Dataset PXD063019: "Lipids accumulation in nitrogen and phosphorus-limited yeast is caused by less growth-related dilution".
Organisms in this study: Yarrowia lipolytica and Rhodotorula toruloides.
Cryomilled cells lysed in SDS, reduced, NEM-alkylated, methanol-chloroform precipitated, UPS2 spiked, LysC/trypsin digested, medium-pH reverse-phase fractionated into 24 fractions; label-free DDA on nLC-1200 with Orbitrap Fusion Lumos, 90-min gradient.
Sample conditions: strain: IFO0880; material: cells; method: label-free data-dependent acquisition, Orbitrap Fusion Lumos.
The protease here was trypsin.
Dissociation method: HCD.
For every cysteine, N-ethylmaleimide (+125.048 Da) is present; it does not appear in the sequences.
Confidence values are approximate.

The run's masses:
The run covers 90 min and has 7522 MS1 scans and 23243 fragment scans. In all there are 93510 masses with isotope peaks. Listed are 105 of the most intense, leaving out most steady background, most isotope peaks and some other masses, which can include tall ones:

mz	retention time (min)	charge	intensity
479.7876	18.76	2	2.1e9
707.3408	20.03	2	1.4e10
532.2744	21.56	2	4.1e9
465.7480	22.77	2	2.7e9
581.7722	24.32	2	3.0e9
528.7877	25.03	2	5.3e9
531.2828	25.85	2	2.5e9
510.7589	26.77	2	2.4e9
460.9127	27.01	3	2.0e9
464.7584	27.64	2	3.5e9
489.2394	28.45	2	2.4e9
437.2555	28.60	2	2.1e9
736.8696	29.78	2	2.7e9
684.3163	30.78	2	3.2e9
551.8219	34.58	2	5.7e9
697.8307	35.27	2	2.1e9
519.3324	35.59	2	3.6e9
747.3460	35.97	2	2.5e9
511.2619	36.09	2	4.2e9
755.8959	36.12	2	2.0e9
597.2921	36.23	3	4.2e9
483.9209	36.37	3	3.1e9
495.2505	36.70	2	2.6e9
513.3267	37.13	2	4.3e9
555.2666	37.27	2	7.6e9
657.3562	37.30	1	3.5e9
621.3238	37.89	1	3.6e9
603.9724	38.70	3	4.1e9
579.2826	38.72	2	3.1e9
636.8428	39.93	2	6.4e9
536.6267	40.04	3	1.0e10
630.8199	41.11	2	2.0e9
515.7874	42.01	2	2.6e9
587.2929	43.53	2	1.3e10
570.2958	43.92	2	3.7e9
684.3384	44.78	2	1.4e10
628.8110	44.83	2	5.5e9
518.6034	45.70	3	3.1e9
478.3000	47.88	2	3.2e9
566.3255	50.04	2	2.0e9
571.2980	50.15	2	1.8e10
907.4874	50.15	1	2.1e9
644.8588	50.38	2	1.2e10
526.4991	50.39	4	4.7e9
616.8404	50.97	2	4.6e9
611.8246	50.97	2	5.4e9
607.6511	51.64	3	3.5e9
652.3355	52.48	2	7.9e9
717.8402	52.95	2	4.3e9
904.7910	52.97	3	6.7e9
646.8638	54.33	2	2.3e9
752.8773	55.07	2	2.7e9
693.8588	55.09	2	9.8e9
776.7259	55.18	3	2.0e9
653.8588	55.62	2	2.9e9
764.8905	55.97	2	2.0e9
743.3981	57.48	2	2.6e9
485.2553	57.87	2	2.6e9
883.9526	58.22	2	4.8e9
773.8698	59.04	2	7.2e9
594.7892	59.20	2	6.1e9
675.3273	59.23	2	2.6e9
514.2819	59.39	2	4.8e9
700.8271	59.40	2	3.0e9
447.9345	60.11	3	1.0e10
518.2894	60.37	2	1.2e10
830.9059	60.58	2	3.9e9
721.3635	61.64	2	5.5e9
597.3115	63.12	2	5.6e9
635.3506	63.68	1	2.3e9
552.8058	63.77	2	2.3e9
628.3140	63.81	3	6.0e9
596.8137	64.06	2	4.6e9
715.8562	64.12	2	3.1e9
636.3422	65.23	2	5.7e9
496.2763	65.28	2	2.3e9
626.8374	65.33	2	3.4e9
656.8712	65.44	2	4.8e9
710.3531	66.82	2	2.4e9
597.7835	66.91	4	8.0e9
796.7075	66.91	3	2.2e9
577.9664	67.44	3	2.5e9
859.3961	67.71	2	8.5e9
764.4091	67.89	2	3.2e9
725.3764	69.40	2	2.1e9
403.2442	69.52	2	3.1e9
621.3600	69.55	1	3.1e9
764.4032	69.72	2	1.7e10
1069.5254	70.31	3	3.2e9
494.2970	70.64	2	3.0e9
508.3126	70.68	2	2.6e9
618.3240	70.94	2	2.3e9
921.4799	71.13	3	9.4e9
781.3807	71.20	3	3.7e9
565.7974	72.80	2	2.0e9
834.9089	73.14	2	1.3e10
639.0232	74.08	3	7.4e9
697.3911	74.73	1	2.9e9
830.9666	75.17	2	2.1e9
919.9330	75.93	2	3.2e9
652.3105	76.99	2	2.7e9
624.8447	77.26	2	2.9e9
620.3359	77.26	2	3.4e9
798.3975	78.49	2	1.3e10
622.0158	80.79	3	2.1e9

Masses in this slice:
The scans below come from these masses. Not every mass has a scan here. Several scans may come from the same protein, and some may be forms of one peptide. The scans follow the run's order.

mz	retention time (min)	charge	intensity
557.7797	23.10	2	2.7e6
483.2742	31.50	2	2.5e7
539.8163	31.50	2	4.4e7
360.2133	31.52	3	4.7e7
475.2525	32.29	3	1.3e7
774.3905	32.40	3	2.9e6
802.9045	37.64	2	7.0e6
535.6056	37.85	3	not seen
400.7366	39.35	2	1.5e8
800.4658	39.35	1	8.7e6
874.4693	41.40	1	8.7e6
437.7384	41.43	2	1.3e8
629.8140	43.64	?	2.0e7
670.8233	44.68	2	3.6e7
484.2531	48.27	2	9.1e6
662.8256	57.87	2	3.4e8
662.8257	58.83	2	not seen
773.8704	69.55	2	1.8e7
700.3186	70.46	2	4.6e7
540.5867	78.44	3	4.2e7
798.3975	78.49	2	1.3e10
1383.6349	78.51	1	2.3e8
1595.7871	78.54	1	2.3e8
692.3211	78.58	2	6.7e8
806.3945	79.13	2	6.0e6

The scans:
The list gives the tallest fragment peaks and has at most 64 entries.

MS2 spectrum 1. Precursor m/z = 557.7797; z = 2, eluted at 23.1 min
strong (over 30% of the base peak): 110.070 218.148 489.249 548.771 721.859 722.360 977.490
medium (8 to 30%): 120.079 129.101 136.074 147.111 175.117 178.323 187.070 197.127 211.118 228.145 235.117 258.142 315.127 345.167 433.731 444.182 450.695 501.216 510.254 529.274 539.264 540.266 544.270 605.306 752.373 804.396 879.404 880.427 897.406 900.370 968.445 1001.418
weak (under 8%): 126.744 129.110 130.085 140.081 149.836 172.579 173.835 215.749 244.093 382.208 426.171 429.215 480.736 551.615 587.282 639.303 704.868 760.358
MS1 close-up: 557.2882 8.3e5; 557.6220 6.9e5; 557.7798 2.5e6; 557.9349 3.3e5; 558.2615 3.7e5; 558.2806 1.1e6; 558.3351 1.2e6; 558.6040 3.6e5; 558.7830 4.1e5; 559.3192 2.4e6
Matched peaks: y_1 = 147.11 | y_2 = 218.15 | y_4 = 510.25 | y_5 = 639.30 | y_6 = 752.37 | y_7 = 880.43 | y_8 = 977.49 | y_8++ = 489.25 | b_2 = 235.12 | b_5 = 605.31 | b_7 = 897.41 | b_8 = 968.45 | y_1-H2O = 129.10 | y_1-NH3 = 130.09 | y_8-NH3++ = 480.74 | b_3-H2O = 345.17 | b_5-H2O = 587.28 | b_7-H2O = 879.40 | parent-H2O++ = 548.77 | immonium H = 110.07 | immonium Y = 136.07
What it could be:
#1 HPQLEYEAK - 99%
Protein: non-specific serine/threonine protein kinase (AAT19DRAFT_14153, A0A2T0AAU3)

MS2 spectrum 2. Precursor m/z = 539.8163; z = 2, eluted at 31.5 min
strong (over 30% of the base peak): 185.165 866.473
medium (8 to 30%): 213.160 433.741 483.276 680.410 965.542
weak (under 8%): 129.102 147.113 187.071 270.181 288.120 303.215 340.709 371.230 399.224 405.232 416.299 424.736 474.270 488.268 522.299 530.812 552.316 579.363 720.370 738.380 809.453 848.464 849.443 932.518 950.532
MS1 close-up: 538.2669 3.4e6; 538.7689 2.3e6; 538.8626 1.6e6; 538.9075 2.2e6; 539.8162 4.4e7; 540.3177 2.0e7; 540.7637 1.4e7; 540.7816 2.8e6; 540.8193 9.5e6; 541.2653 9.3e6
Matched peaks: y_1 = 147.11 | y_2 = 303.22 | y_3 = 416.30 | y_4 = 579.36 | y_5 = 680.41 | y_5++ = 340.71 | y_6 = 809.45 | y_6++ = 405.23 | y_7 = 866.47 | y_7++ = 433.74 | y_8 = 965.54 | y_8++ = 483.28 | b_2 = 213.16 | b_3 = 270.18 | b_4 = 399.22 | b_8 = 932.52 | y_1-H2O = 129.10 | y_7-H2O = 848.46 | y_7-NH3 = 849.44 | y_7-H2O++ = 424.74 | y_8-H2O++ = 474.27 | a_2 = 185.17 | a_4 = 371.23 | parent-H2O++ = 530.81 | int. GE = 187.07 | int. GET = 288.12
What it could be:
#1 LVGETYIRK - 99%
Protein: BY PROTMAP: gi|472583837|gb|EMS21461.1| exportin-1 [Rhodosporidium toruloides NP11] gi|647402254|emb|CDR48536.1| RHTO0S18e02212g1_1 [Rhodosporidium toruloides] (FGENESH: predicted gene_4.45, A0A0K3CC03)

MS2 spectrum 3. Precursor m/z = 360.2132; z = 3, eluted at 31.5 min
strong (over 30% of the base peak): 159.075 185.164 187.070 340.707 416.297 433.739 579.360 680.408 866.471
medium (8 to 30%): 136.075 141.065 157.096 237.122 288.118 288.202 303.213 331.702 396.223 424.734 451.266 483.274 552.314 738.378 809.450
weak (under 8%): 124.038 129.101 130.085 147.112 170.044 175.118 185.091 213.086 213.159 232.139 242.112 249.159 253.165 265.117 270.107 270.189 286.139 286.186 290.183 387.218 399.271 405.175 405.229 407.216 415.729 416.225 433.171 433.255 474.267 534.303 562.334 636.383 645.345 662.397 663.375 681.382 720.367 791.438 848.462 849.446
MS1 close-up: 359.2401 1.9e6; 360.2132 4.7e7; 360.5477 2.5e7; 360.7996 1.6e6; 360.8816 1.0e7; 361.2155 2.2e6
Same neutral mass as scan 2, at another charge and at about the same time. The peaks in common include that scan's y_4, y_5, y_5++, y_6, y_6++, y_7, y_7++ and y_8++.
Matched peaks: y_1 = 147.11 | y_2 = 303.21 | y_3 = 416.30 | y_4 = 579.36 | y_4++ = 290.18 | y_5 = 680.41 | y_5++ = 340.71 | y_6 = 809.45 | y_6++ = 405.23 | y_7 = 866.47 | y_7++ = 433.74 | y_8++ = 483.27 | b_2 = 213.16 | y_1-H2O = 129.10 | y_1-NH3 = 130.09 | y_2-NH3 = 286.19 | y_3-NH3 = 399.27 | y_4-NH3 = 562.33 | y_5-H2O = 662.40 | y_5-NH3 = 663.38 | y_5-H2O++ = 331.70 | y_6-H2O = 791.44 | y_6-H2O++ = 396.22 | y_7-H2O = 848.46 | y_7-NH3 = 849.45 | y_7-H2O++ = 424.73 | y_8-H2O++ = 474.27 | a_2 = 185.16 | int. VG = 157.10 | int. GE-CO = 159.08 | int. GE = 187.07 | int. TY-CO = 237.12 | int. TY = 265.12 | int. GET-H2O = 270.11 | int. VGE = 286.14 | int. GET = 288.12 | int. YIR = 433.26 | int. TYIR = 534.30 | immonium Y = 136.08
What it could be:
#1 LVGETYIRK - 99%
Protein: BY PROTMAP: gi|472583837|gb|EMS21461.1| exportin-1 [Rhodosporidium toruloides NP11] gi|647402254|emb|CDR48536.1| RHTO0S18e02212g1_1 [Rhodosporidium toruloides] (FGENESH: predicted gene_4.45, A0A0K3CC03)

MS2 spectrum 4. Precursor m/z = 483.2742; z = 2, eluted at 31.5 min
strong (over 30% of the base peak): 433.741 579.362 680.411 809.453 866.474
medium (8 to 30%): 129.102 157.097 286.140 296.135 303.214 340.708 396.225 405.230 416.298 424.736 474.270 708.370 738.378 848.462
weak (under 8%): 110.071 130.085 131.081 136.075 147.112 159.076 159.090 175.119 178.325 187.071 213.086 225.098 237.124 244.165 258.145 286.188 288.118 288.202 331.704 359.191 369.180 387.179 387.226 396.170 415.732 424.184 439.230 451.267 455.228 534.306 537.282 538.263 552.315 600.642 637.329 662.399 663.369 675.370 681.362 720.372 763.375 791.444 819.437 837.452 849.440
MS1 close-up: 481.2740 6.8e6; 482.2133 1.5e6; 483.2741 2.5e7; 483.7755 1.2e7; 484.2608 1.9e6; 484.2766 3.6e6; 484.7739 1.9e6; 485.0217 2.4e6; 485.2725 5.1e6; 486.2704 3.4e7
Compared with scan 3, the neutral mass is about 113.08 Da lighter. The two peak together, so the shorter may have broken off the longer in the ion source. Shared peaks include that scan's y_3, y_4, y_5, y_5++, y_6, y_6++, y_7 and y_7++.
Matched peaks: y_1 = 147.11 | y_2 = 303.21 | y_3 = 416.30 | y_4 = 579.36 | y_5 = 680.41 | y_5++ = 340.71 | y_6 = 809.45 | y_6++ = 405.23 | y_7 = 866.47 | y_7++ = 433.74 | b_2 = 157.10 | b_3 = 286.14 | b_7 = 819.44 | y_1-NH3 = 130.09 | y_2-NH3 = 286.19 | y_5-H2O = 662.40 | y_5-H2O++ = 331.70 | y_6-H2O = 791.44 | y_6-H2O++ = 396.23 | y_7-H2O = 848.46 | y_7-NH3 = 849.44 | y_7-H2O++ = 424.74 | b_4-H2O = 369.18 | a_2 = 129.10 | a_3 = 258.15 | parent-H2O++ = 474.27 | int. GE-CO = 159.08 | int. GE = 187.07 | int. GET = 288.12 | int. TYIR = 534.31 | immonium Y = 136.08
What it could be:
#1 VGETYIRK - 99%
Protein: BY PROTMAP: gi|472583837|gb|EMS21461.1| exportin-1 [Rhodosporidium toruloides NP11] gi|647402254|emb|CDR48536.1| RHTO0S18e02212g1_1 [Rhodosporidium toruloides] (FGENESH: predicted gene_4.45, A0A0K3CC03)

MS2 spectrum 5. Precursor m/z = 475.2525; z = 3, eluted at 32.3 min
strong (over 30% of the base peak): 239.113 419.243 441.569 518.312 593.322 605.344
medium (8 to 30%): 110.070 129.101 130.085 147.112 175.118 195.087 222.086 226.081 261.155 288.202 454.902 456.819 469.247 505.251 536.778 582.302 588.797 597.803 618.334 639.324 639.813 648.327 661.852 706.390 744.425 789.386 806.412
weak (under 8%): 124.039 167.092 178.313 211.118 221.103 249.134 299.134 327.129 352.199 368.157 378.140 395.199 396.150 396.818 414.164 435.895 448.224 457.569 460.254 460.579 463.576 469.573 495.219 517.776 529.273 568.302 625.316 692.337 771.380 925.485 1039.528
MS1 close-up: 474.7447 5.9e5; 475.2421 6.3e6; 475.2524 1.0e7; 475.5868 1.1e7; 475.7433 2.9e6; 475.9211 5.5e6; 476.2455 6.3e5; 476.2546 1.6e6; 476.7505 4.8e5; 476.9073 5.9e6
Matched peaks: y_1 = 147.11 | y_2 = 261.16 | y_6 = 806.41 | y_7++ = 460.25 | y_8++ = 536.78 | y_9++ = 593.32 | y_10++ = 661.85 | y_10+++ = 441.57 | b_2 = 239.11 | b_3 = 352.20 | b_4 = 505.25 | b_5 = 618.33 | b_8++ = 517.78 | b_9++ = 582.30 | b_10++ = 639.32 | y_1-H2O = 129.10 | y_1-NH3 = 130.09 | y_4-NH3 = 529.27 | y_5-NH3 = 692.34 | y_6-NH3 = 789.39 | y_6-NH3++ = 395.20 | b_2-H2O = 221.10 | a_2 = 211.12 | parent-H2O+++ = 469.25 | parent-NH3+++ = 469.57 | immonium H = 110.07
What it could be:
#1 THLH[Oxidation]IPYRENK - 90%
Protein: non-specific serine/threonine protein kinase (AAT19DRAFT_14153, A0A2T0AAU3)

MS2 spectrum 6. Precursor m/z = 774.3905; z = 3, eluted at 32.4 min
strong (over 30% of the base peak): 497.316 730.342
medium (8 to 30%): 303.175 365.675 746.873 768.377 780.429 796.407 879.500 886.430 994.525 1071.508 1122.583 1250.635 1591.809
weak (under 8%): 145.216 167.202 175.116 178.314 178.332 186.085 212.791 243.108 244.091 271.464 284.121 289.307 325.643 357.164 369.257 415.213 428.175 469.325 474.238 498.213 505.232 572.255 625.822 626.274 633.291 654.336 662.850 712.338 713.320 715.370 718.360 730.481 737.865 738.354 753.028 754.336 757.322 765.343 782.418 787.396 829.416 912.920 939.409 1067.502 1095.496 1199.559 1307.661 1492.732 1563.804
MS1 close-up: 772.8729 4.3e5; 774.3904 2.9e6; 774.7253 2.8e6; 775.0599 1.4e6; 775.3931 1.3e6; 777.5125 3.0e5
Matched peaks: y_1 = 175.12 | y_2 = 303.18 | y_4 = 505.23 | y_5 = 633.29 | y_6 = 730.34 | y_6++ = 365.68 | y_7 = 829.42 | y_7++ = 415.21 | y_8 = 886.43 | y_10 = 1071.51 | y_11 = 1199.56 | y_17++ = 912.92 | b_3 = 369.26 | b_4 = 497.32 | b_7 = 780.43 | b_8 = 879.50 | b_9 = 994.53 | b_10 = 1122.58 | b_11 = 1250.64 | b_11++ = 625.82 | b_12 = 1307.66 | b_12++ = 654.34 | b_13++ = 718.36 | b_14 = 1492.73 | b_14++ = 746.87 | b_15 = 1591.81 | b_15++ = 796.41 | y_6-H2O = 712.34 | y_6-NH3 = 713.32 | y_6-NH3++ = 357.16 | b_14-H2O++ = 737.87 | b_14-NH3++ = 738.35 | b_15-H2O++ = 787.40 | a_4 = 469.33 | a_15 = 1563.80 | parent-H2O+++ = 768.38 | int. QG = 186.09 | int. GQG = 243.11 | int. DQ = 244.09 | int. PGE = 284.12 | int. PQSD = 428.18 | int. PGEVD = 498.21 | int. PGEVDQ = 626.27
What it could be:
#1 RVLQPGEVDQQGQGVPQSDQR - 99%
Protein: non-specific serine/threonine protein kinase (AAT19DRAFT_14153, A0A2T0AAU3)

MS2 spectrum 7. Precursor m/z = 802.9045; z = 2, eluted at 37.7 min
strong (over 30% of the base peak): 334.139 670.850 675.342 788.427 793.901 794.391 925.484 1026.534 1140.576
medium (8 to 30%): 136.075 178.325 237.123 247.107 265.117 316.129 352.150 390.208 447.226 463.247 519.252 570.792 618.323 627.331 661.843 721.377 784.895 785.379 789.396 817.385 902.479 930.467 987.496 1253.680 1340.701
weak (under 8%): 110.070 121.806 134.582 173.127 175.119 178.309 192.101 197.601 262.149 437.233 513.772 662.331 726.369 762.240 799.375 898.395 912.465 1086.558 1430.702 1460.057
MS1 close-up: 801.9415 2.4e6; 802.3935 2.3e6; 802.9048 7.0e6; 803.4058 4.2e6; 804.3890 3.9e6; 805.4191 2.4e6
Matched peaks: y_1 = 175.12 | y_2 = 262.15 | y_3 = 390.21 | y_4 = 519.25 | y_5 = 618.32 | y_6 = 675.34 | y_7 = 788.43 | y_8 = 925.48 | y_8++ = 463.25 | y_9 = 1026.53 | y_9++ = 513.77 | y_10 = 1140.58 | y_10++ = 570.79 | y_11++ = 627.33 | y_12 = 1340.70 | y_12++ = 670.85 | y_13++ = 721.38 | b_2 = 265.12 | b_3 = 352.15 | b_7 = 817.39 | b_8 = 930.47 | b_9 = 987.50 | b_10 = 1086.56 | b_13 = 1430.70 | y_12-H2O++ = 661.84 | y_12-NH3++ = 662.33 | b_2-H2O = 247.11 | b_3-H2O = 334.14 | b_4-H2O = 447.23 | b_7-H2O = 799.38 | b_8-H2O = 912.47 | a_2 = 237.12 | a_8 = 902.48 | parent-H2O++ = 793.90 | parent-NH3++ = 794.39 | immonium H = 110.07 | immonium Y = 136.08
What it could be:
#1 YTSINTHLGVEQSR - 99%
Protein: non-specific serine/threonine protein kinase (AAT19DRAFT_14153, A0A2T0AAU3)

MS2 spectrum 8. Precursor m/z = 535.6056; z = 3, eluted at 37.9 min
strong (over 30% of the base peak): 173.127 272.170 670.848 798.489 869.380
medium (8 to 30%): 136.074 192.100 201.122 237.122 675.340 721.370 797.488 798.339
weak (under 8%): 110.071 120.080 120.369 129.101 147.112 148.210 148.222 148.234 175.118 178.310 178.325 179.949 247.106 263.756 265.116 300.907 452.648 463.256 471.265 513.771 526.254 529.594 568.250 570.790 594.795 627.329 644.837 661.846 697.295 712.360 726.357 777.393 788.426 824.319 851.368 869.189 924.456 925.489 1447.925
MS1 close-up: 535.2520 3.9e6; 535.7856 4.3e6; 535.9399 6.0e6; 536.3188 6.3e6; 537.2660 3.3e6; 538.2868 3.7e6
The same neutral mass as scan 7, in a different charge state and at about the same time. Recurring here: scan 7's y_6, y_7, y_8, y_9++, y_10++, y_11++, y_12++ and y_13++.
Matched peaks: y_1 = 175.12 | y_6 = 675.34 | y_7 = 788.43 | y_8 = 925.49 | y_9++ = 513.77 | y_10++ = 570.79 | y_11++ = 627.33 | y_12++ = 670.85 | y_13++ = 721.37 | b_2 = 265.12 | y_12-H2O++ = 661.85 | y_13-H2O++ = 712.36 | b_2-H2O = 247.11 | a_2 = 237.12 | parent-H2O+++ = 529.59 | immonium H = 110.07 | immonium Y = 136.07
What it could be:
#1 YTSINTHLGVEQSR - 99%
Protein: non-specific serine/threonine protein kinase (AAT19DRAFT_14153, A0A2T0AAU3)

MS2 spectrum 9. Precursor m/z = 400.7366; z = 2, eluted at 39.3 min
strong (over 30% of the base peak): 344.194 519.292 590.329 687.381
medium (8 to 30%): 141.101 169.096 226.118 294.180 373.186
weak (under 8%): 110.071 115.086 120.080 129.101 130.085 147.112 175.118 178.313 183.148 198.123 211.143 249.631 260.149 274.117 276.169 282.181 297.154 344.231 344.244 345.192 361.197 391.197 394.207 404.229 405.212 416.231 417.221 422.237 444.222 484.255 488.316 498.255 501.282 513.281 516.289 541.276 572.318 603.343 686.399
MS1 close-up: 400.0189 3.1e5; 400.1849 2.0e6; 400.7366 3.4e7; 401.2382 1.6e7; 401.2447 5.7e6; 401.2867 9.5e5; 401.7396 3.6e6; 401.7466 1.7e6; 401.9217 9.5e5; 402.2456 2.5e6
Matched peaks: y_1 = 147.11 | y_2 = 294.18 | y_3 = 422.24 | y_4 = 519.29 | y_4++ = 260.15 | y_5 = 590.33 | y_6 = 687.38 | y_6++ = 344.19 | b_2 = 211.14 | b_3 = 282.18 | y_1-H2O = 129.10 | y_1-NH3 = 130.09 | y_2-H2O = 276.17 | y_3-H2O = 404.23 | y_3-NH3 = 405.21 | y_4-H2O = 501.28 | a_2 = 183.15 | int. PA-CO = 141.10 | int. PA = 169.10 | int. PQ-CO = 198.12 | int. PQ = 226.12 | int. APQ = 297.15 | int. PQF = 373.19 | int. PAPQ = 394.21 | int. APQF = 444.22 | int. PAPQF = 541.28 | immonium F = 120.08
What it could be:
#1 IPAPQFK - 99%
Protein: BY PROTMAP: gi|472583837|gb|EMS21461.1| exportin-1 [Rhodosporidium toruloides NP11] gi|647402254|emb|CDR48536.1| RHTO0S18e02212g1_1 [Rhodosporidium toruloides] (FGENESH: predicted gene_4.45, A0A0K3CC03)

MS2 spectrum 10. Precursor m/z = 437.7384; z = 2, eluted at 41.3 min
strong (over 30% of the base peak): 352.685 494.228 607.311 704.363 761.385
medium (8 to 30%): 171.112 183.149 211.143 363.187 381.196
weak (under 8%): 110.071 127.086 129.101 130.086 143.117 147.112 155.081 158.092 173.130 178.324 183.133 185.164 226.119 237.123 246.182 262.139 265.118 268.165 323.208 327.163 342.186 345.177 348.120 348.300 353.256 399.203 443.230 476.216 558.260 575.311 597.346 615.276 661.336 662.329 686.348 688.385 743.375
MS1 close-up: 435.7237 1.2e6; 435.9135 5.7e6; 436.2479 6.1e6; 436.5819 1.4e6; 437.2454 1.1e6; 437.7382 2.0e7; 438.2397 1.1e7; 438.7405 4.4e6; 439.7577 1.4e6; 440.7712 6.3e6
Matched peaks: y_1 = 147.11 | y_2 = 262.14 | y_3 = 363.19 | y_4 = 494.23 | y_5 = 607.31 | y_6 = 704.36 | y_6++ = 352.69 | y_7 = 761.39 | y_7++ = 381.20 | b_2 = 171.11 | b_3 = 268.17 | y_1-H2O = 129.10 | y_1-NH3 = 130.09 | y_3-H2O = 345.18 | y_4-H2O = 476.22 | y_6-H2O = 686.35 | y_7-H2O = 743.38 | a_2 = 143.12 | int. GP-CO = 127.09 | int. GP = 155.08 | int. PL-CO = 183.15 | int. PL = 211.14 | int. PLM = 342.19 | int. MTD = 348.12 | int. GPLM = 399.20 | int. PLMT = 443.23 | int. PLMTD = 558.26
What it could be:
#1 LGPLMTDK - 99%
Protein: BY PROTMAP: gi|472583837|gb|EMS21461.1| exportin-1 [Rhodosporidium toruloides NP11] gi|647402254|emb|CDR48536.1| RHTO0S18e02212g1_1 [Rhodosporidium toruloides] (FGENESH: predicted gene_4.45, A0A0K3CC03)

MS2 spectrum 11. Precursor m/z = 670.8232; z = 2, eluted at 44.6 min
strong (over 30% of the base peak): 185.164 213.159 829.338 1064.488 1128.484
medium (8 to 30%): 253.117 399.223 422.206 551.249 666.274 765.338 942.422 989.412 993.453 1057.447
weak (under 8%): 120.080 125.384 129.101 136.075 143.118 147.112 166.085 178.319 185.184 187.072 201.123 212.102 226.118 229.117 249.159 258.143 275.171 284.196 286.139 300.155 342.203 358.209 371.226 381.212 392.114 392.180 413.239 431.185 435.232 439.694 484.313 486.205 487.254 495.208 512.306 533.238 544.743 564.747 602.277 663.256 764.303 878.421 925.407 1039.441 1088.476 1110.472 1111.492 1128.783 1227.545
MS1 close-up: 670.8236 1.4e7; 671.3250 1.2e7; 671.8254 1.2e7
Matched peaks: y_1 = 147.11 | y_2 = 275.17 | y_3 = 422.21 | y_4 = 551.25 | y_5 = 666.27 | y_6 = 829.34 | y_7 = 942.42 | y_8 = 1057.45 | y_9 = 1128.48 | y_9++ = 564.75 | y_10 = 1227.55 | b_2 = 213.16 | b_3 = 284.20 | b_4 = 399.22 | b_5 = 512.31 | y_1-H2O = 129.10 | y_2-NH3 = 258.14 | y_3-CH4SO = 358.21 | y_4-H2O = 533.24 | y_5-CH4SO = 602.28 | y_6-CH4SO = 765.34 | y_7-CH4SO = 878.42 | y_8-CH4SO = 993.45 | y_8-H2O = 1039.44 | y_9-CH4SO = 1064.49 | y_9-H2O = 1110.47 | b_4-H2O = 381.21 | a_2 = 185.16 | a_4 = 371.23 | a_5 = 484.31 | int. AD = 187.07 | int. DL-CO = 201.12 | int. DL = 229.12 | int. VAD = 286.14 | int. ADL = 300.16 | int. DEM[Oxidation] = 392.11 | int. DLY = 392.18 | immonium Y = 136.08
What it could be:
#1 LVADLYDEM[Oxidation]QK - 99%
Protein: BY PROTMAP: gi|472583837|gb|EMS21461.1| exportin-1 [Rhodosporidium toruloides NP11] gi|647402254|emb|CDR48536.1| RHTO0S18e02212g1_1 [Rhodosporidium toruloides] (FGENESH: predicted gene_4.45, A0A0K3CC03)

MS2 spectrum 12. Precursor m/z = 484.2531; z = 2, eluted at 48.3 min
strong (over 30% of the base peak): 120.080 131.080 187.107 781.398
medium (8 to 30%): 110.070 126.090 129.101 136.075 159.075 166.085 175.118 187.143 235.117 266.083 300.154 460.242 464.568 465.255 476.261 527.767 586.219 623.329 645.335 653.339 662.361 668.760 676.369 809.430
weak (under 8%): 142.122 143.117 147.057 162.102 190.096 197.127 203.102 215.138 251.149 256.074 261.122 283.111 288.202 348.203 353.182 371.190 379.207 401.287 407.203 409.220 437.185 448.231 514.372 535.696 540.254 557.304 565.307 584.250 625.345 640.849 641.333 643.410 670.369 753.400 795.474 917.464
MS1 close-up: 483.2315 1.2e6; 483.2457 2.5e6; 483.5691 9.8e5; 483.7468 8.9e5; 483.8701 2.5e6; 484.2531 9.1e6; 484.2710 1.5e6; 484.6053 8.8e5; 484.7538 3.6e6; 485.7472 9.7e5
Matched peaks: y_2 = 187.11 | y_5 = 565.31 | y_6 = 662.36 | y_7 = 809.43 | b_2 = 159.08 | b_5 = 540.25 | b_6 = 653.34 | b_7 = 781.40 | y_6-NH3 = 645.34 | a_2 = 131.08 | a_6 = 625.35 | a_7 = 753.40 | int. PH = 235.12 | int. HL = 251.15 | int. PHL = 348.20 | int. HLQ = 379.21 | int. PHLQ = 476.26 | immonium H = 110.07 | immonium F = 120.08
What it could be:
#1 SAFPHLQPA - 99%
Protein: BY PROTMAP: gi|472583837|gb|EMS21461.1| exportin-1 [Rhodosporidium toruloides NP11] gi|647402254|emb|CDR48536.1| RHTO0S18e02212g1_1 [Rhodosporidium toruloides] (FGENESH: predicted gene_4.45, A0A0K3CC03)

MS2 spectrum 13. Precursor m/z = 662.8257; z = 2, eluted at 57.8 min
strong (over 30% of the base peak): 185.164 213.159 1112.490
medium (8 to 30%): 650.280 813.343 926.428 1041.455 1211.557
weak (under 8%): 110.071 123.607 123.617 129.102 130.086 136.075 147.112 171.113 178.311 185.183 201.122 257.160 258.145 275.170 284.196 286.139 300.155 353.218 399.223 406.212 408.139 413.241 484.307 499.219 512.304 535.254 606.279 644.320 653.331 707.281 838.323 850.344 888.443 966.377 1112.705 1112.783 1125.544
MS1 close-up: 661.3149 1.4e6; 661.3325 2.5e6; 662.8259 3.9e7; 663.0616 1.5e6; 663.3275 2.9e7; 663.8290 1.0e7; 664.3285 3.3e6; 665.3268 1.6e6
Relative to scan 11, the neutral mass is about 16.00 Da lighter. The peaks in common include that scan's b_2, b_3, b_4, b_5, y_1 and y_2. Shifted by that mass: scan 11's y_3 to 406.21, y_4 to 535.25, y_5 to 650.28, y_6 to 813.34, y_7 to 926.43.
Matched peaks: y_1 = 147.11 | y_2 = 275.17 | y_3 = 406.21 | y_4 = 535.25 | y_5 = 650.28 | y_6 = 813.34 | y_7 = 926.43 | y_8 = 1041.46 | y_9 = 1112.49 | y_10 = 1211.56 | y_10++ = 606.28 | b_2 = 213.16 | b_3 = 284.20 | b_4 = 399.22 | b_5 = 512.30 | y_1-H2O = 129.10 | y_1-NH3 = 130.09 | y_2-H2O = 257.16 | y_2-NH3 = 258.15 | a_2 = 185.16 | int. VA = 171.11 | int. VAD = 286.14 | int. ADL = 300.16 | int. YDE = 408.14 | immonium Y = 136.08
What it could be:
#1 LVADLYDEMQK - 99%
Protein: BY PROTMAP: gi|472583837|gb|EMS21461.1| exportin-1 [Rhodosporidium toruloides NP11] gi|647402254|emb|CDR48536.1| RHTO0S18e02212g1_1 [Rhodosporidium toruloides] (FGENESH: predicted gene_4.45, A0A0K3CC03)

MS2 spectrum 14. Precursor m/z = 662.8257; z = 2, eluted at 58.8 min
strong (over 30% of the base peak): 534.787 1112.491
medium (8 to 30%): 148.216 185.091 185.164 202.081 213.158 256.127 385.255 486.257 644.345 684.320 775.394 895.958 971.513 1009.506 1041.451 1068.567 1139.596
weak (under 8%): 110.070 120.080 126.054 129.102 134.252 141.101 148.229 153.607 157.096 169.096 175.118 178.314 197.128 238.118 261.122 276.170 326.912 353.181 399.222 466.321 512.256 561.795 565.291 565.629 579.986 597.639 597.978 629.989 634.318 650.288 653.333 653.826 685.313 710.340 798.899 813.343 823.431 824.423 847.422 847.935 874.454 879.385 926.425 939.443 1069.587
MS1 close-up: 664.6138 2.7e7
Same precursor as scan 13. Recurring here: scan 13's b_2, b_4, y_5, y_6, y_7, y_8 and y_9.
Matched peaks: y_5 = 650.29 | y_6 = 813.34 | y_7 = 926.43 | y_8 = 1041.45 | y_9 = 1112.49 | b_2 = 213.16 | b_4 = 399.22 | y_1-H2O = 129.10 | a_2 = 185.16 | parent-H2O++ = 653.83
What it could be:
#1 LVADLYDEMQK - 99%
Protein: BY PROTMAP: gi|472583837|gb|EMS21461.1| exportin-1 [Rhodosporidium toruloides NP11] gi|647402254|emb|CDR48536.1| RHTO0S18e02212g1_1 [Rhodosporidium toruloides] (FGENESH: predicted gene_4.45, A0A0K3CC03)

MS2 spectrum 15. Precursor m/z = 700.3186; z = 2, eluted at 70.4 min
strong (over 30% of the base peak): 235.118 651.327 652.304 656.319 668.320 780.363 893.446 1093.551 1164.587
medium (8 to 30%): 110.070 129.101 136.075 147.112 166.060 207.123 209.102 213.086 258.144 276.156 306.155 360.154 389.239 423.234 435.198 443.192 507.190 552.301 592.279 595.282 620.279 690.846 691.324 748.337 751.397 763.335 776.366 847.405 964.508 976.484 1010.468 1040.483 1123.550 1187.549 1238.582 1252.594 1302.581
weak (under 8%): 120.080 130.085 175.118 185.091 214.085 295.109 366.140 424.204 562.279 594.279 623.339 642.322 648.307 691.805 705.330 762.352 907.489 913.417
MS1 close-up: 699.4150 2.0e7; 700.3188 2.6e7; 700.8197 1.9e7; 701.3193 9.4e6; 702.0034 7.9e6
Matched peaks: y_1 = 175.12 | y_3 = 423.23 | y_5 = 595.28 | y_6 = 652.30 | y_7 = 780.36 | y_8 = 893.45 | y_9 = 1040.48 | y_10 = 1187.55 | y_10++ = 594.28 | y_11 = 1302.58 | b_2 = 213.09 | b_3 = 360.15 | b_4 = 507.19 | b_5 = 620.28 | b_6 = 748.34 | y_7-H2O = 762.35 | y_7-NH3 = 763.34 | y_9-CH4SO = 976.48 | y_10-CH4SO = 1123.55 | y_10-CH4SO++ = 562.28 | y_11-CH4SO = 1238.58 | b_4-CH4SO = 443.19 | a_2 = 185.09 | a_5 = 592.28 | parent-CH4SO++ = 668.32 | parent-NH3++ = 691.81 | immonium F = 120.08
What it could be:
#1 PDFM[Oxidation]LQGGDFTR - 99%
Protein: Peptidyl-prolyl cis-trans isomerase (Rt10032_c02g0744, A0A511K8Q7)

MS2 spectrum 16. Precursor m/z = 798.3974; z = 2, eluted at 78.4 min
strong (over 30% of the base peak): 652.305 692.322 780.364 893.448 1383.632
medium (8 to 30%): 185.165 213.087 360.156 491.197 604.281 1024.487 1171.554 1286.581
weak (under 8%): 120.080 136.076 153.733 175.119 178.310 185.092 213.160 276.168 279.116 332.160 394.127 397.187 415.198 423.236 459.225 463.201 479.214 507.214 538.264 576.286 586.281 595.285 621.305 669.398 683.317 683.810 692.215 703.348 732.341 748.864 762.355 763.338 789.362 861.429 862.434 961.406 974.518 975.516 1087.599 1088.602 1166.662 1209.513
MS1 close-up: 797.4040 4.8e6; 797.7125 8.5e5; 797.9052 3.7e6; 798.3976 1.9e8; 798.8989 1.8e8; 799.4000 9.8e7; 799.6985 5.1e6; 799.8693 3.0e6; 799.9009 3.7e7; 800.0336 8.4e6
Relative to scan 15, the neutral mass is about 196.16 Da heavier. The peaks in common include scan 15's y_1, y_3, y_5, y_6, y_7 and y_8. Shifted by that mass: that scan's b_4 to 703.35 (b_6 here).
Matched peaks: y_1 = 175.12 | y_2 = 276.17 | y_3 = 423.24 | y_4 = 538.26 | y_5 = 595.29 | y_6 = 652.31 | y_7 = 780.36 | y_8 = 893.45 | y_9 = 1024.49 | y_10 = 1171.55 | y_10++ = 586.28 | y_11 = 1286.58 | y_12 = 1383.63 | y_12++ = 692.32 | y_13++ = 748.86 | b_2 = 213.16 | b_6 = 703.35 | y_7-H2O = 762.36 | y_7-NH3 = 763.34 | y_12-H2O++ = 683.32 | y_12-NH3++ = 683.81 | a_2 = 185.17 | int. PD-CO = 185.09 | int. PD = 213.09 | int. FM = 279.12 | int. PDF = 360.16 | int. PDFM = 491.20 | int. PDFML = 604.28 | int. PDFMLQ = 732.34 | immonium F = 120.08
What it could be:
#1 VIPDFMLQGGDFTR - 99%
Protein: Peptidyl-prolyl cis-trans isomerase (Rt10032_c02g0744, A0A511K8Q7)

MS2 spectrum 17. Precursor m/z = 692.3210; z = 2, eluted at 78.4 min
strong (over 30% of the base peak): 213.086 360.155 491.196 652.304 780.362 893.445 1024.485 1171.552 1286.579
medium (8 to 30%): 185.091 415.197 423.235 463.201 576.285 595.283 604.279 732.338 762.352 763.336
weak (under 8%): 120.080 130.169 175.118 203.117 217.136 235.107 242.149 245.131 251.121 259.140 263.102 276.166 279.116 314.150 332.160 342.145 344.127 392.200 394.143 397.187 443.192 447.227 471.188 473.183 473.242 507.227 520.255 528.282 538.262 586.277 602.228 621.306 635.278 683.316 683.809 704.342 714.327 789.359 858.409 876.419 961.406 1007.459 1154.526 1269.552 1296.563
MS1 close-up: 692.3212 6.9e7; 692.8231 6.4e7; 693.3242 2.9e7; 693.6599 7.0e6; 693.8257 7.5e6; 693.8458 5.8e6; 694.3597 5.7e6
Compared with scan 15, this peptide measures about 16.00 Da lighter. The peaks in common include scan 15's b_2, b_3, y_1, y_3, y_5, y_6, y_7 and y_8. Moved by the same mass: that scan's b_4 to 491.20, b_5 to 604.28, b_6 to 732.34, y_9 to 1024.49, y_10 to 1171.55.
Matched peaks: y_1 = 175.12 | y_2 = 276.17 | y_3 = 423.24 | y_4 = 538.26 | y_5 = 595.28 | y_6 = 652.30 | y_7 = 780.36 | y_8 = 893.45 | y_8++ = 447.23 | y_9 = 1024.49 | y_10 = 1171.55 | y_10++ = 586.28 | y_11 = 1286.58 | b_2 = 213.09 | b_3 = 360.16 | b_4 = 491.20 | b_5 = 604.28 | b_6 = 732.34 | b_7 = 789.36 | b_9 = 961.41 | y_2-NH3 = 259.14 | y_4-H2O = 520.26 | y_6-NH3 = 635.28 | y_7-H2O = 762.35 | y_7-NH3 = 763.34 | y_8-NH3 = 876.42 | y_9-NH3 = 1007.46 | y_10-NH3 = 1154.53 | y_11-NH3 = 1269.55 | b_3-H2O = 342.15 | b_4-H2O = 473.18 | b_6-H2O = 714.33 | a_2 = 185.09 | a_3 = 332.16 | a_4 = 463.20 | a_5 = 576.29 | a_6 = 704.34 | parent-H2O++ = 683.32 | parent-NH3++ = 683.81 | int. ML-CO = 217.14 | int. DF-CO = 235.11 | int. LQ = 242.15 | int. ML = 245.13 | int. FM-CO = 251.12 | int. DF = 263.10 | int. FM = 279.12 | int. FML = 392.20 | int. DFM = 394.14 | int. DFML = 507.23 | immonium F = 120.08
What it could be:
#1 PDFMLQGGDFTR - 99%
Protein: Peptidyl-prolyl cis-trans isomerase (Rt10032_c02g0744, A0A511K8Q7)

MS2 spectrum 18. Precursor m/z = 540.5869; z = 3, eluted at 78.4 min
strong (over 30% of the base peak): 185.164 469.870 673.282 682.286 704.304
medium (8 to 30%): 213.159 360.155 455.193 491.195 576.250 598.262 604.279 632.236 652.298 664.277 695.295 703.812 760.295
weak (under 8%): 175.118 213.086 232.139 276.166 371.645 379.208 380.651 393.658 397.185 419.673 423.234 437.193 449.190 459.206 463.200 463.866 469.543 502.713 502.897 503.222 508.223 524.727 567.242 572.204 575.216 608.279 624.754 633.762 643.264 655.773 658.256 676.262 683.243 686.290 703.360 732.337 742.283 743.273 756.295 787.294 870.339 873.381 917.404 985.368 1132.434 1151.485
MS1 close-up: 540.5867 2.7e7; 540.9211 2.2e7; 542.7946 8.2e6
Against scan 16, the neutral mass is about 23.96 Da heavier. Recurring here: scan 16's b_2, y_1, y_2 and y_3. Moved by the same mass, divided by the ion's charge: scan 16's y_6 to 676.26, y_8 to 917.40, y_10++ to 598.26, y_12++ to 704.30.
Matched peaks: y_1 = 175.12 | y_2 = 276.17 | y_3 = 423.23 | y_6 = 676.26 | y_8 = 917.40 | y_8++ = 459.21 | y_9++ = 524.73 | y_10++ = 598.26 | y_11++ = 655.77 | y_12++ = 704.30 | y_12+++ = 469.87 | b_2 = 213.16 | y_6-H2O = 658.26 | y_7-NH3 = 787.29 | y_7-H2O++ = 393.66 | y_12-H2O++ = 695.30 | a_2 = 185.16 | int. PDF = 360.16 | int. PDFM = 491.20 | int. PDFML = 604.28 | int. PDFMLQ = 732.34
What it could be:
#1 VIPDFMLQGGDFTR and an aluminium ion in place of three protons (+23.958 Da), position not fixed by the fragments - 90%
Protein: Peptidyl-prolyl cis-trans isomerase (Rt10032_c02g0744, A0A511K8Q7)

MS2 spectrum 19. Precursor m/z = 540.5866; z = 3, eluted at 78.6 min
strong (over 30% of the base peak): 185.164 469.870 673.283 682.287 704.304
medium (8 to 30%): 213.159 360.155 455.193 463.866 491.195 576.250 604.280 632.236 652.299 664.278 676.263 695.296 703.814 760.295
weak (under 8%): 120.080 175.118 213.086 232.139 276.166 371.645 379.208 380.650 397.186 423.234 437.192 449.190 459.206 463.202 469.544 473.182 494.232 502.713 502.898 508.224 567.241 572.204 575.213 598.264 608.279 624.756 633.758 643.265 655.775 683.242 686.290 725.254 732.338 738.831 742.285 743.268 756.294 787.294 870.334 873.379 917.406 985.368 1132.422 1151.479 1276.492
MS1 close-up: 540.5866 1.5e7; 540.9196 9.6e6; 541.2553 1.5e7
The same precursor as scan 18 and at about the same time. The peaks in common include scan 18's y_3, y_6, y_8, y_8++, y_10++, y_11++, y_12++ and y_12+++.
Matched peaks: y_1 = 175.12 | y_2 = 276.17 | y_3 = 423.23 | y_6 = 676.26 | y_8 = 917.41 | y_8++ = 459.21 | y_10++ = 598.26 | y_11++ = 655.78 | y_12++ = 704.30 | y_12+++ = 469.87 | b_2 = 213.16 | y_7-NH3 = 787.29 | y_12-H2O++ = 695.30 | a_2 = 185.16 | int. PDF = 360.16 | int. PDFM = 491.20 | int. PDFML = 604.28 | int. PDFMLQ = 732.34 | immonium F = 120.08
What it could be:
#1 VIPDFMLQGGDFTR plus an aluminium ion in place of three protons (+23.958 Da), site not determined - 90%
Protein: Peptidyl-prolyl cis-trans isomerase (Rt10032_c02g0744, A0A511K8Q7)

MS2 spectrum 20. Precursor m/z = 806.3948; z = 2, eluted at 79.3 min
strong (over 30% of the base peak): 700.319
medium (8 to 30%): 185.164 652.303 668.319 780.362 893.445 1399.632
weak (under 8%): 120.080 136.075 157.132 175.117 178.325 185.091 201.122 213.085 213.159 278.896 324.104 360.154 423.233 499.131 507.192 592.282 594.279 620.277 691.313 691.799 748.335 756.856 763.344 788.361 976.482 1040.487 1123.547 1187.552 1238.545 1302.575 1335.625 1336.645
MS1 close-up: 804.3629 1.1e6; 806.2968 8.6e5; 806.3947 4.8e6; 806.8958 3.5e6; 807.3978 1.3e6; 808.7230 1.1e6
Relative to scan 16, this peptide measures about 15.99 Da heavier. The peaks in common include scan 16's b_2, y_1, y_3, y_6, y_7 and y_8. Moved by the same mass, divided by the ion's charge: that scan's y_9 to 1040.49, y_10 to 1187.55, y_10++ to 594.28, y_11 to 1302.58, y_12 to 1399.63.
Matched peaks: y_1 = 175.12 | y_3 = 423.23 | y_6 = 652.30 | y_7 = 780.36 | y_8 = 893.45 | y_9 = 1040.49 | y_10 = 1187.55 | y_10++ = 594.28 | y_11 = 1302.58 | y_12 = 1399.63 | y_12++ = 700.32 | y_13++ = 756.86 | b_2 = 213.16 | y_7-NH3 = 763.34 | y_9-CH4SO = 976.48 | y_10-CH4SO = 1123.55 | y_12-CH4SO = 1335.63 | y_12-CH4SO++ = 668.32 | y_12-H2O++ = 691.31 | y_12-NH3++ = 691.80 | y_13-NH3++ = 748.34 | a_2 = 185.16 | int. PD-CO = 185.09 | int. PD = 213.09 | int. PDF = 360.15 | int. PDFM[Oxidation] = 507.19 | int. PDFM[Oxidation]L = 620.28 | immonium F = 120.08
What it could be:
#1 VIPDFM[Oxidation]LQGGDFTR - 99%
Protein: Peptidyl-prolyl cis-trans isomerase (Rt10032_c02g0744, A0A511K8Q7)

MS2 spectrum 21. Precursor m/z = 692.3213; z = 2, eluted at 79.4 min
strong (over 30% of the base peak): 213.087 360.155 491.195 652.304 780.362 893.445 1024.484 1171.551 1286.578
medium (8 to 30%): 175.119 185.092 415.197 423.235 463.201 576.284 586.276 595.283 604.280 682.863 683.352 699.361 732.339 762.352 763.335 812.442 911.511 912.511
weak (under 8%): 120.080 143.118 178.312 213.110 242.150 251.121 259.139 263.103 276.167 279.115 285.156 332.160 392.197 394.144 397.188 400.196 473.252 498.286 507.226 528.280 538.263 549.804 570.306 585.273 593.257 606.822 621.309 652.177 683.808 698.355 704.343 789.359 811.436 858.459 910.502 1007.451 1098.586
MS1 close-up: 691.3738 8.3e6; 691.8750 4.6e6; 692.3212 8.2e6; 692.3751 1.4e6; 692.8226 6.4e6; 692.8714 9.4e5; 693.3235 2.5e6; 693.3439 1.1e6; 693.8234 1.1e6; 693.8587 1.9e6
Same precursor as scan 17. Recurring here: scan 17's y_5, y_6, y_7, y_8, y_9, y_10, y_10++ and y_11.
Matched peaks: y_1 = 175.12 | y_2 = 276.17 | y_3 = 423.24 | y_4 = 538.26 | y_5 = 595.28 | y_6 = 652.30 | y_7 = 780.36 | y_8 = 893.45 | y_9 = 1024.48 | y_10 = 1171.55 | y_10++ = 586.28 | y_11 = 1286.58 | b_2 = 213.09 | b_3 = 360.16 | b_4 = 491.20 | b_5 = 604.28 | b_6 = 732.34 | b_7 = 789.36 | y_2-NH3 = 259.14 | y_7-H2O = 762.35 | y_7-NH3 = 763.34 | y_9-NH3 = 1007.45 | a_2 = 185.09 | a_3 = 332.16 | a_4 = 463.20 | a_5 = 576.28 | a_6 = 704.34 | parent-NH3++ = 683.81 | int. LQ = 242.15 | int. FM-CO = 251.12 | int. DF = 263.10 | int. FM = 279.12 | int. FML = 392.20 | int. DFM = 394.14 | int. DFML = 507.23 | immonium F = 120.08
What it could be:
#1 PDFMLQGGDFTR - 99%
Protein: Peptidyl-prolyl cis-trans isomerase (Rt10032_c02g0744, A0A511K8Q7)

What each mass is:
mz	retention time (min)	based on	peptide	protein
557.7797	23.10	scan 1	HPQLEYEAK	non-specific serine/threonine protein kinase (A0A2T0AAU3)
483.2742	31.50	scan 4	VGETYIRK	BY PROTMAP: gi|472583837|gb|EMS21461.1| exportin-1 [Rhodosporidium toruloides NP11] gi|647402254|emb|CDR48536.1| RHTO0S18e02212g1_1 [Rhodosporidium toruloides] (A0A0K3CC03)
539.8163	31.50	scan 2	LVGETYIRK	BY PROTMAP: gi|472583837|gb|EMS21461.1| exportin-1 [Rhodosporidium toruloides NP11] gi|647402254|emb|CDR48536.1| RHTO0S18e02212g1_1 [Rhodosporidium toruloides] (A0A0K3CC03)
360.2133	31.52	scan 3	LVGETYIRK	BY PROTMAP: gi|472583837|gb|EMS21461.1| exportin-1 [Rhodosporidium toruloides NP11] gi|647402254|emb|CDR48536.1| RHTO0S18e02212g1_1 [Rhodosporidium toruloides] (A0A0K3CC03)
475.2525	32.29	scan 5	THLH[Oxidation]IPYRENK	non-specific serine/threonine protein kinase (A0A2T0AAU3)
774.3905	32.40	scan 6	RVLQPGEVDQQGQGVPQSDQR	non-specific serine/threonine protein kinase (A0A2T0AAU3)
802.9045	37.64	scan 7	YTSINTHLGVEQSR	non-specific serine/threonine protein kinase (A0A2T0AAU3)
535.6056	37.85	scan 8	YTSINTHLGVEQSR	non-specific serine/threonine protein kinase (A0A2T0AAU3)
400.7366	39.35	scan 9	IPAPQFK	BY PROTMAP: gi|472583837|gb|EMS21461.1| exportin-1 [Rhodosporidium toruloides NP11] gi|647402254|emb|CDR48536.1| RHTO0S18e02212g1_1 [Rhodosporidium toruloides] (A0A0K3CC03)
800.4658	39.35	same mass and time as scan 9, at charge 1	IPAPQFK	BY PROTMAP: gi|472583837|gb|EMS21461.1| exportin-1 [Rhodosporidium toruloides NP11] gi|647402254|emb|CDR48536.1| RHTO0S18e02212g1_1 [Rhodosporidium toruloides] (A0A0K3CC03)
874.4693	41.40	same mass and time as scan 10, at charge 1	LGPLMTDK	BY PROTMAP: gi|472583837|gb|EMS21461.1| exportin-1 [Rhodosporidium toruloides NP11] gi|647402254|emb|CDR48536.1| RHTO0S18e02212g1_1 [Rhodosporidium toruloides] (A0A0K3CC03)
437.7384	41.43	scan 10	LGPLMTDK	BY PROTMAP: gi|472583837|gb|EMS21461.1| exportin-1 [Rhodosporidium toruloides NP11] gi|647402254|emb|CDR48536.1| RHTO0S18e02212g1_1 [Rhodosporidium toruloides] (A0A0K3CC03)
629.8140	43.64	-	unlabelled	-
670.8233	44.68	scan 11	LVADLYDEM[Oxidation]QK	BY PROTMAP: gi|472583837|gb|EMS21461.1| exportin-1 [Rhodosporidium toruloides NP11] gi|647402254|emb|CDR48536.1| RHTO0S18e02212g1_1 [Rhodosporidium toruloides] (A0A0K3CC03)
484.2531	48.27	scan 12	SAFPHLQPA	BY PROTMAP: gi|472583837|gb|EMS21461.1| exportin-1 [Rhodosporidium toruloides NP11] gi|647402254|emb|CDR48536.1| RHTO0S18e02212g1_1 [Rhodosporidium toruloides] (A0A0K3CC03)
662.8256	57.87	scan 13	LVADLYDEMQK	BY PROTMAP: gi|472583837|gb|EMS21461.1| exportin-1 [Rhodosporidium toruloides NP11] gi|647402254|emb|CDR48536.1| RHTO0S18e02212g1_1 [Rhodosporidium toruloides] (A0A0K3CC03)
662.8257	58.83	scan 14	LVADLYDEMQK	BY PROTMAP: gi|472583837|gb|EMS21461.1| exportin-1 [Rhodosporidium toruloides NP11] gi|647402254|emb|CDR48536.1| RHTO0S18e02212g1_1 [Rhodosporidium toruloides] (A0A0K3CC03)
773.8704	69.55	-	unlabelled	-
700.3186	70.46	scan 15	PDFM[Oxidation]LQGGDFTR	Peptidyl-prolyl cis-trans isomerase (A0A511K8Q7)
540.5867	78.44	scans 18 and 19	VIPDFMLQGGDFTR, carrying an aluminium ion in place of three protons (+23.958 Da) at an undetermined site	Peptidyl-prolyl cis-trans isomerase (A0A511K8Q7)
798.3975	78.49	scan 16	VIPDFMLQGGDFTR	Peptidyl-prolyl cis-trans isomerase (A0A511K8Q7)
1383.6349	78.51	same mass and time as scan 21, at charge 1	PDFMLQGGDFTR	Peptidyl-prolyl cis-trans isomerase (A0A511K8Q7)
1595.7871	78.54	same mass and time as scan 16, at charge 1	VIPDFMLQGGDFTR	Peptidyl-prolyl cis-trans isomerase (A0A511K8Q7)
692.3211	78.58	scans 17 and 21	PDFMLQGGDFTR	Peptidyl-prolyl cis-trans isomerase (A0A511K8Q7)
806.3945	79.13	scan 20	VIPDFM[Oxidation]LQGGDFTR	Peptidyl-prolyl cis-trans isomerase (A0A511K8Q7)

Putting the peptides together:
- Scans 1, 5, 6, 7 and 8: 4 peptides of non-specific serine/threonine protein kinase (AAT19DRAFT_14153, A0A2T0AAU3). These scans cover residues 46-54, 161-171, 179-192 and 337-357 of its 378 residues.
- Scans 2, 3, 4, 9, 10, 11, 12, 13 and 14: 6 peptides of BY PROTMAP: gi|472583837|gb|EMS21461.1| exportin-1 [Rhodosporidium toruloides NP11] gi|647402254|emb|CDR48536.1| RHTO0S18e02212g1_1 [Rhodosporidium toruloides] (FGENESH: predicted gene_4.45, A0A0K3CC03). These scans cover residues 374-384, 769-777, 823-830, 878-884 and 996-1004 of its 1085 residues.
- Scans 15, 16, 17, 18, 19, 20 and 21: 2 peptides of Peptidyl-prolyl cis-trans isomerase (Rt10032_c02g0744, A0A511K8Q7). These scans cover residues 68-81 of its 177 residues.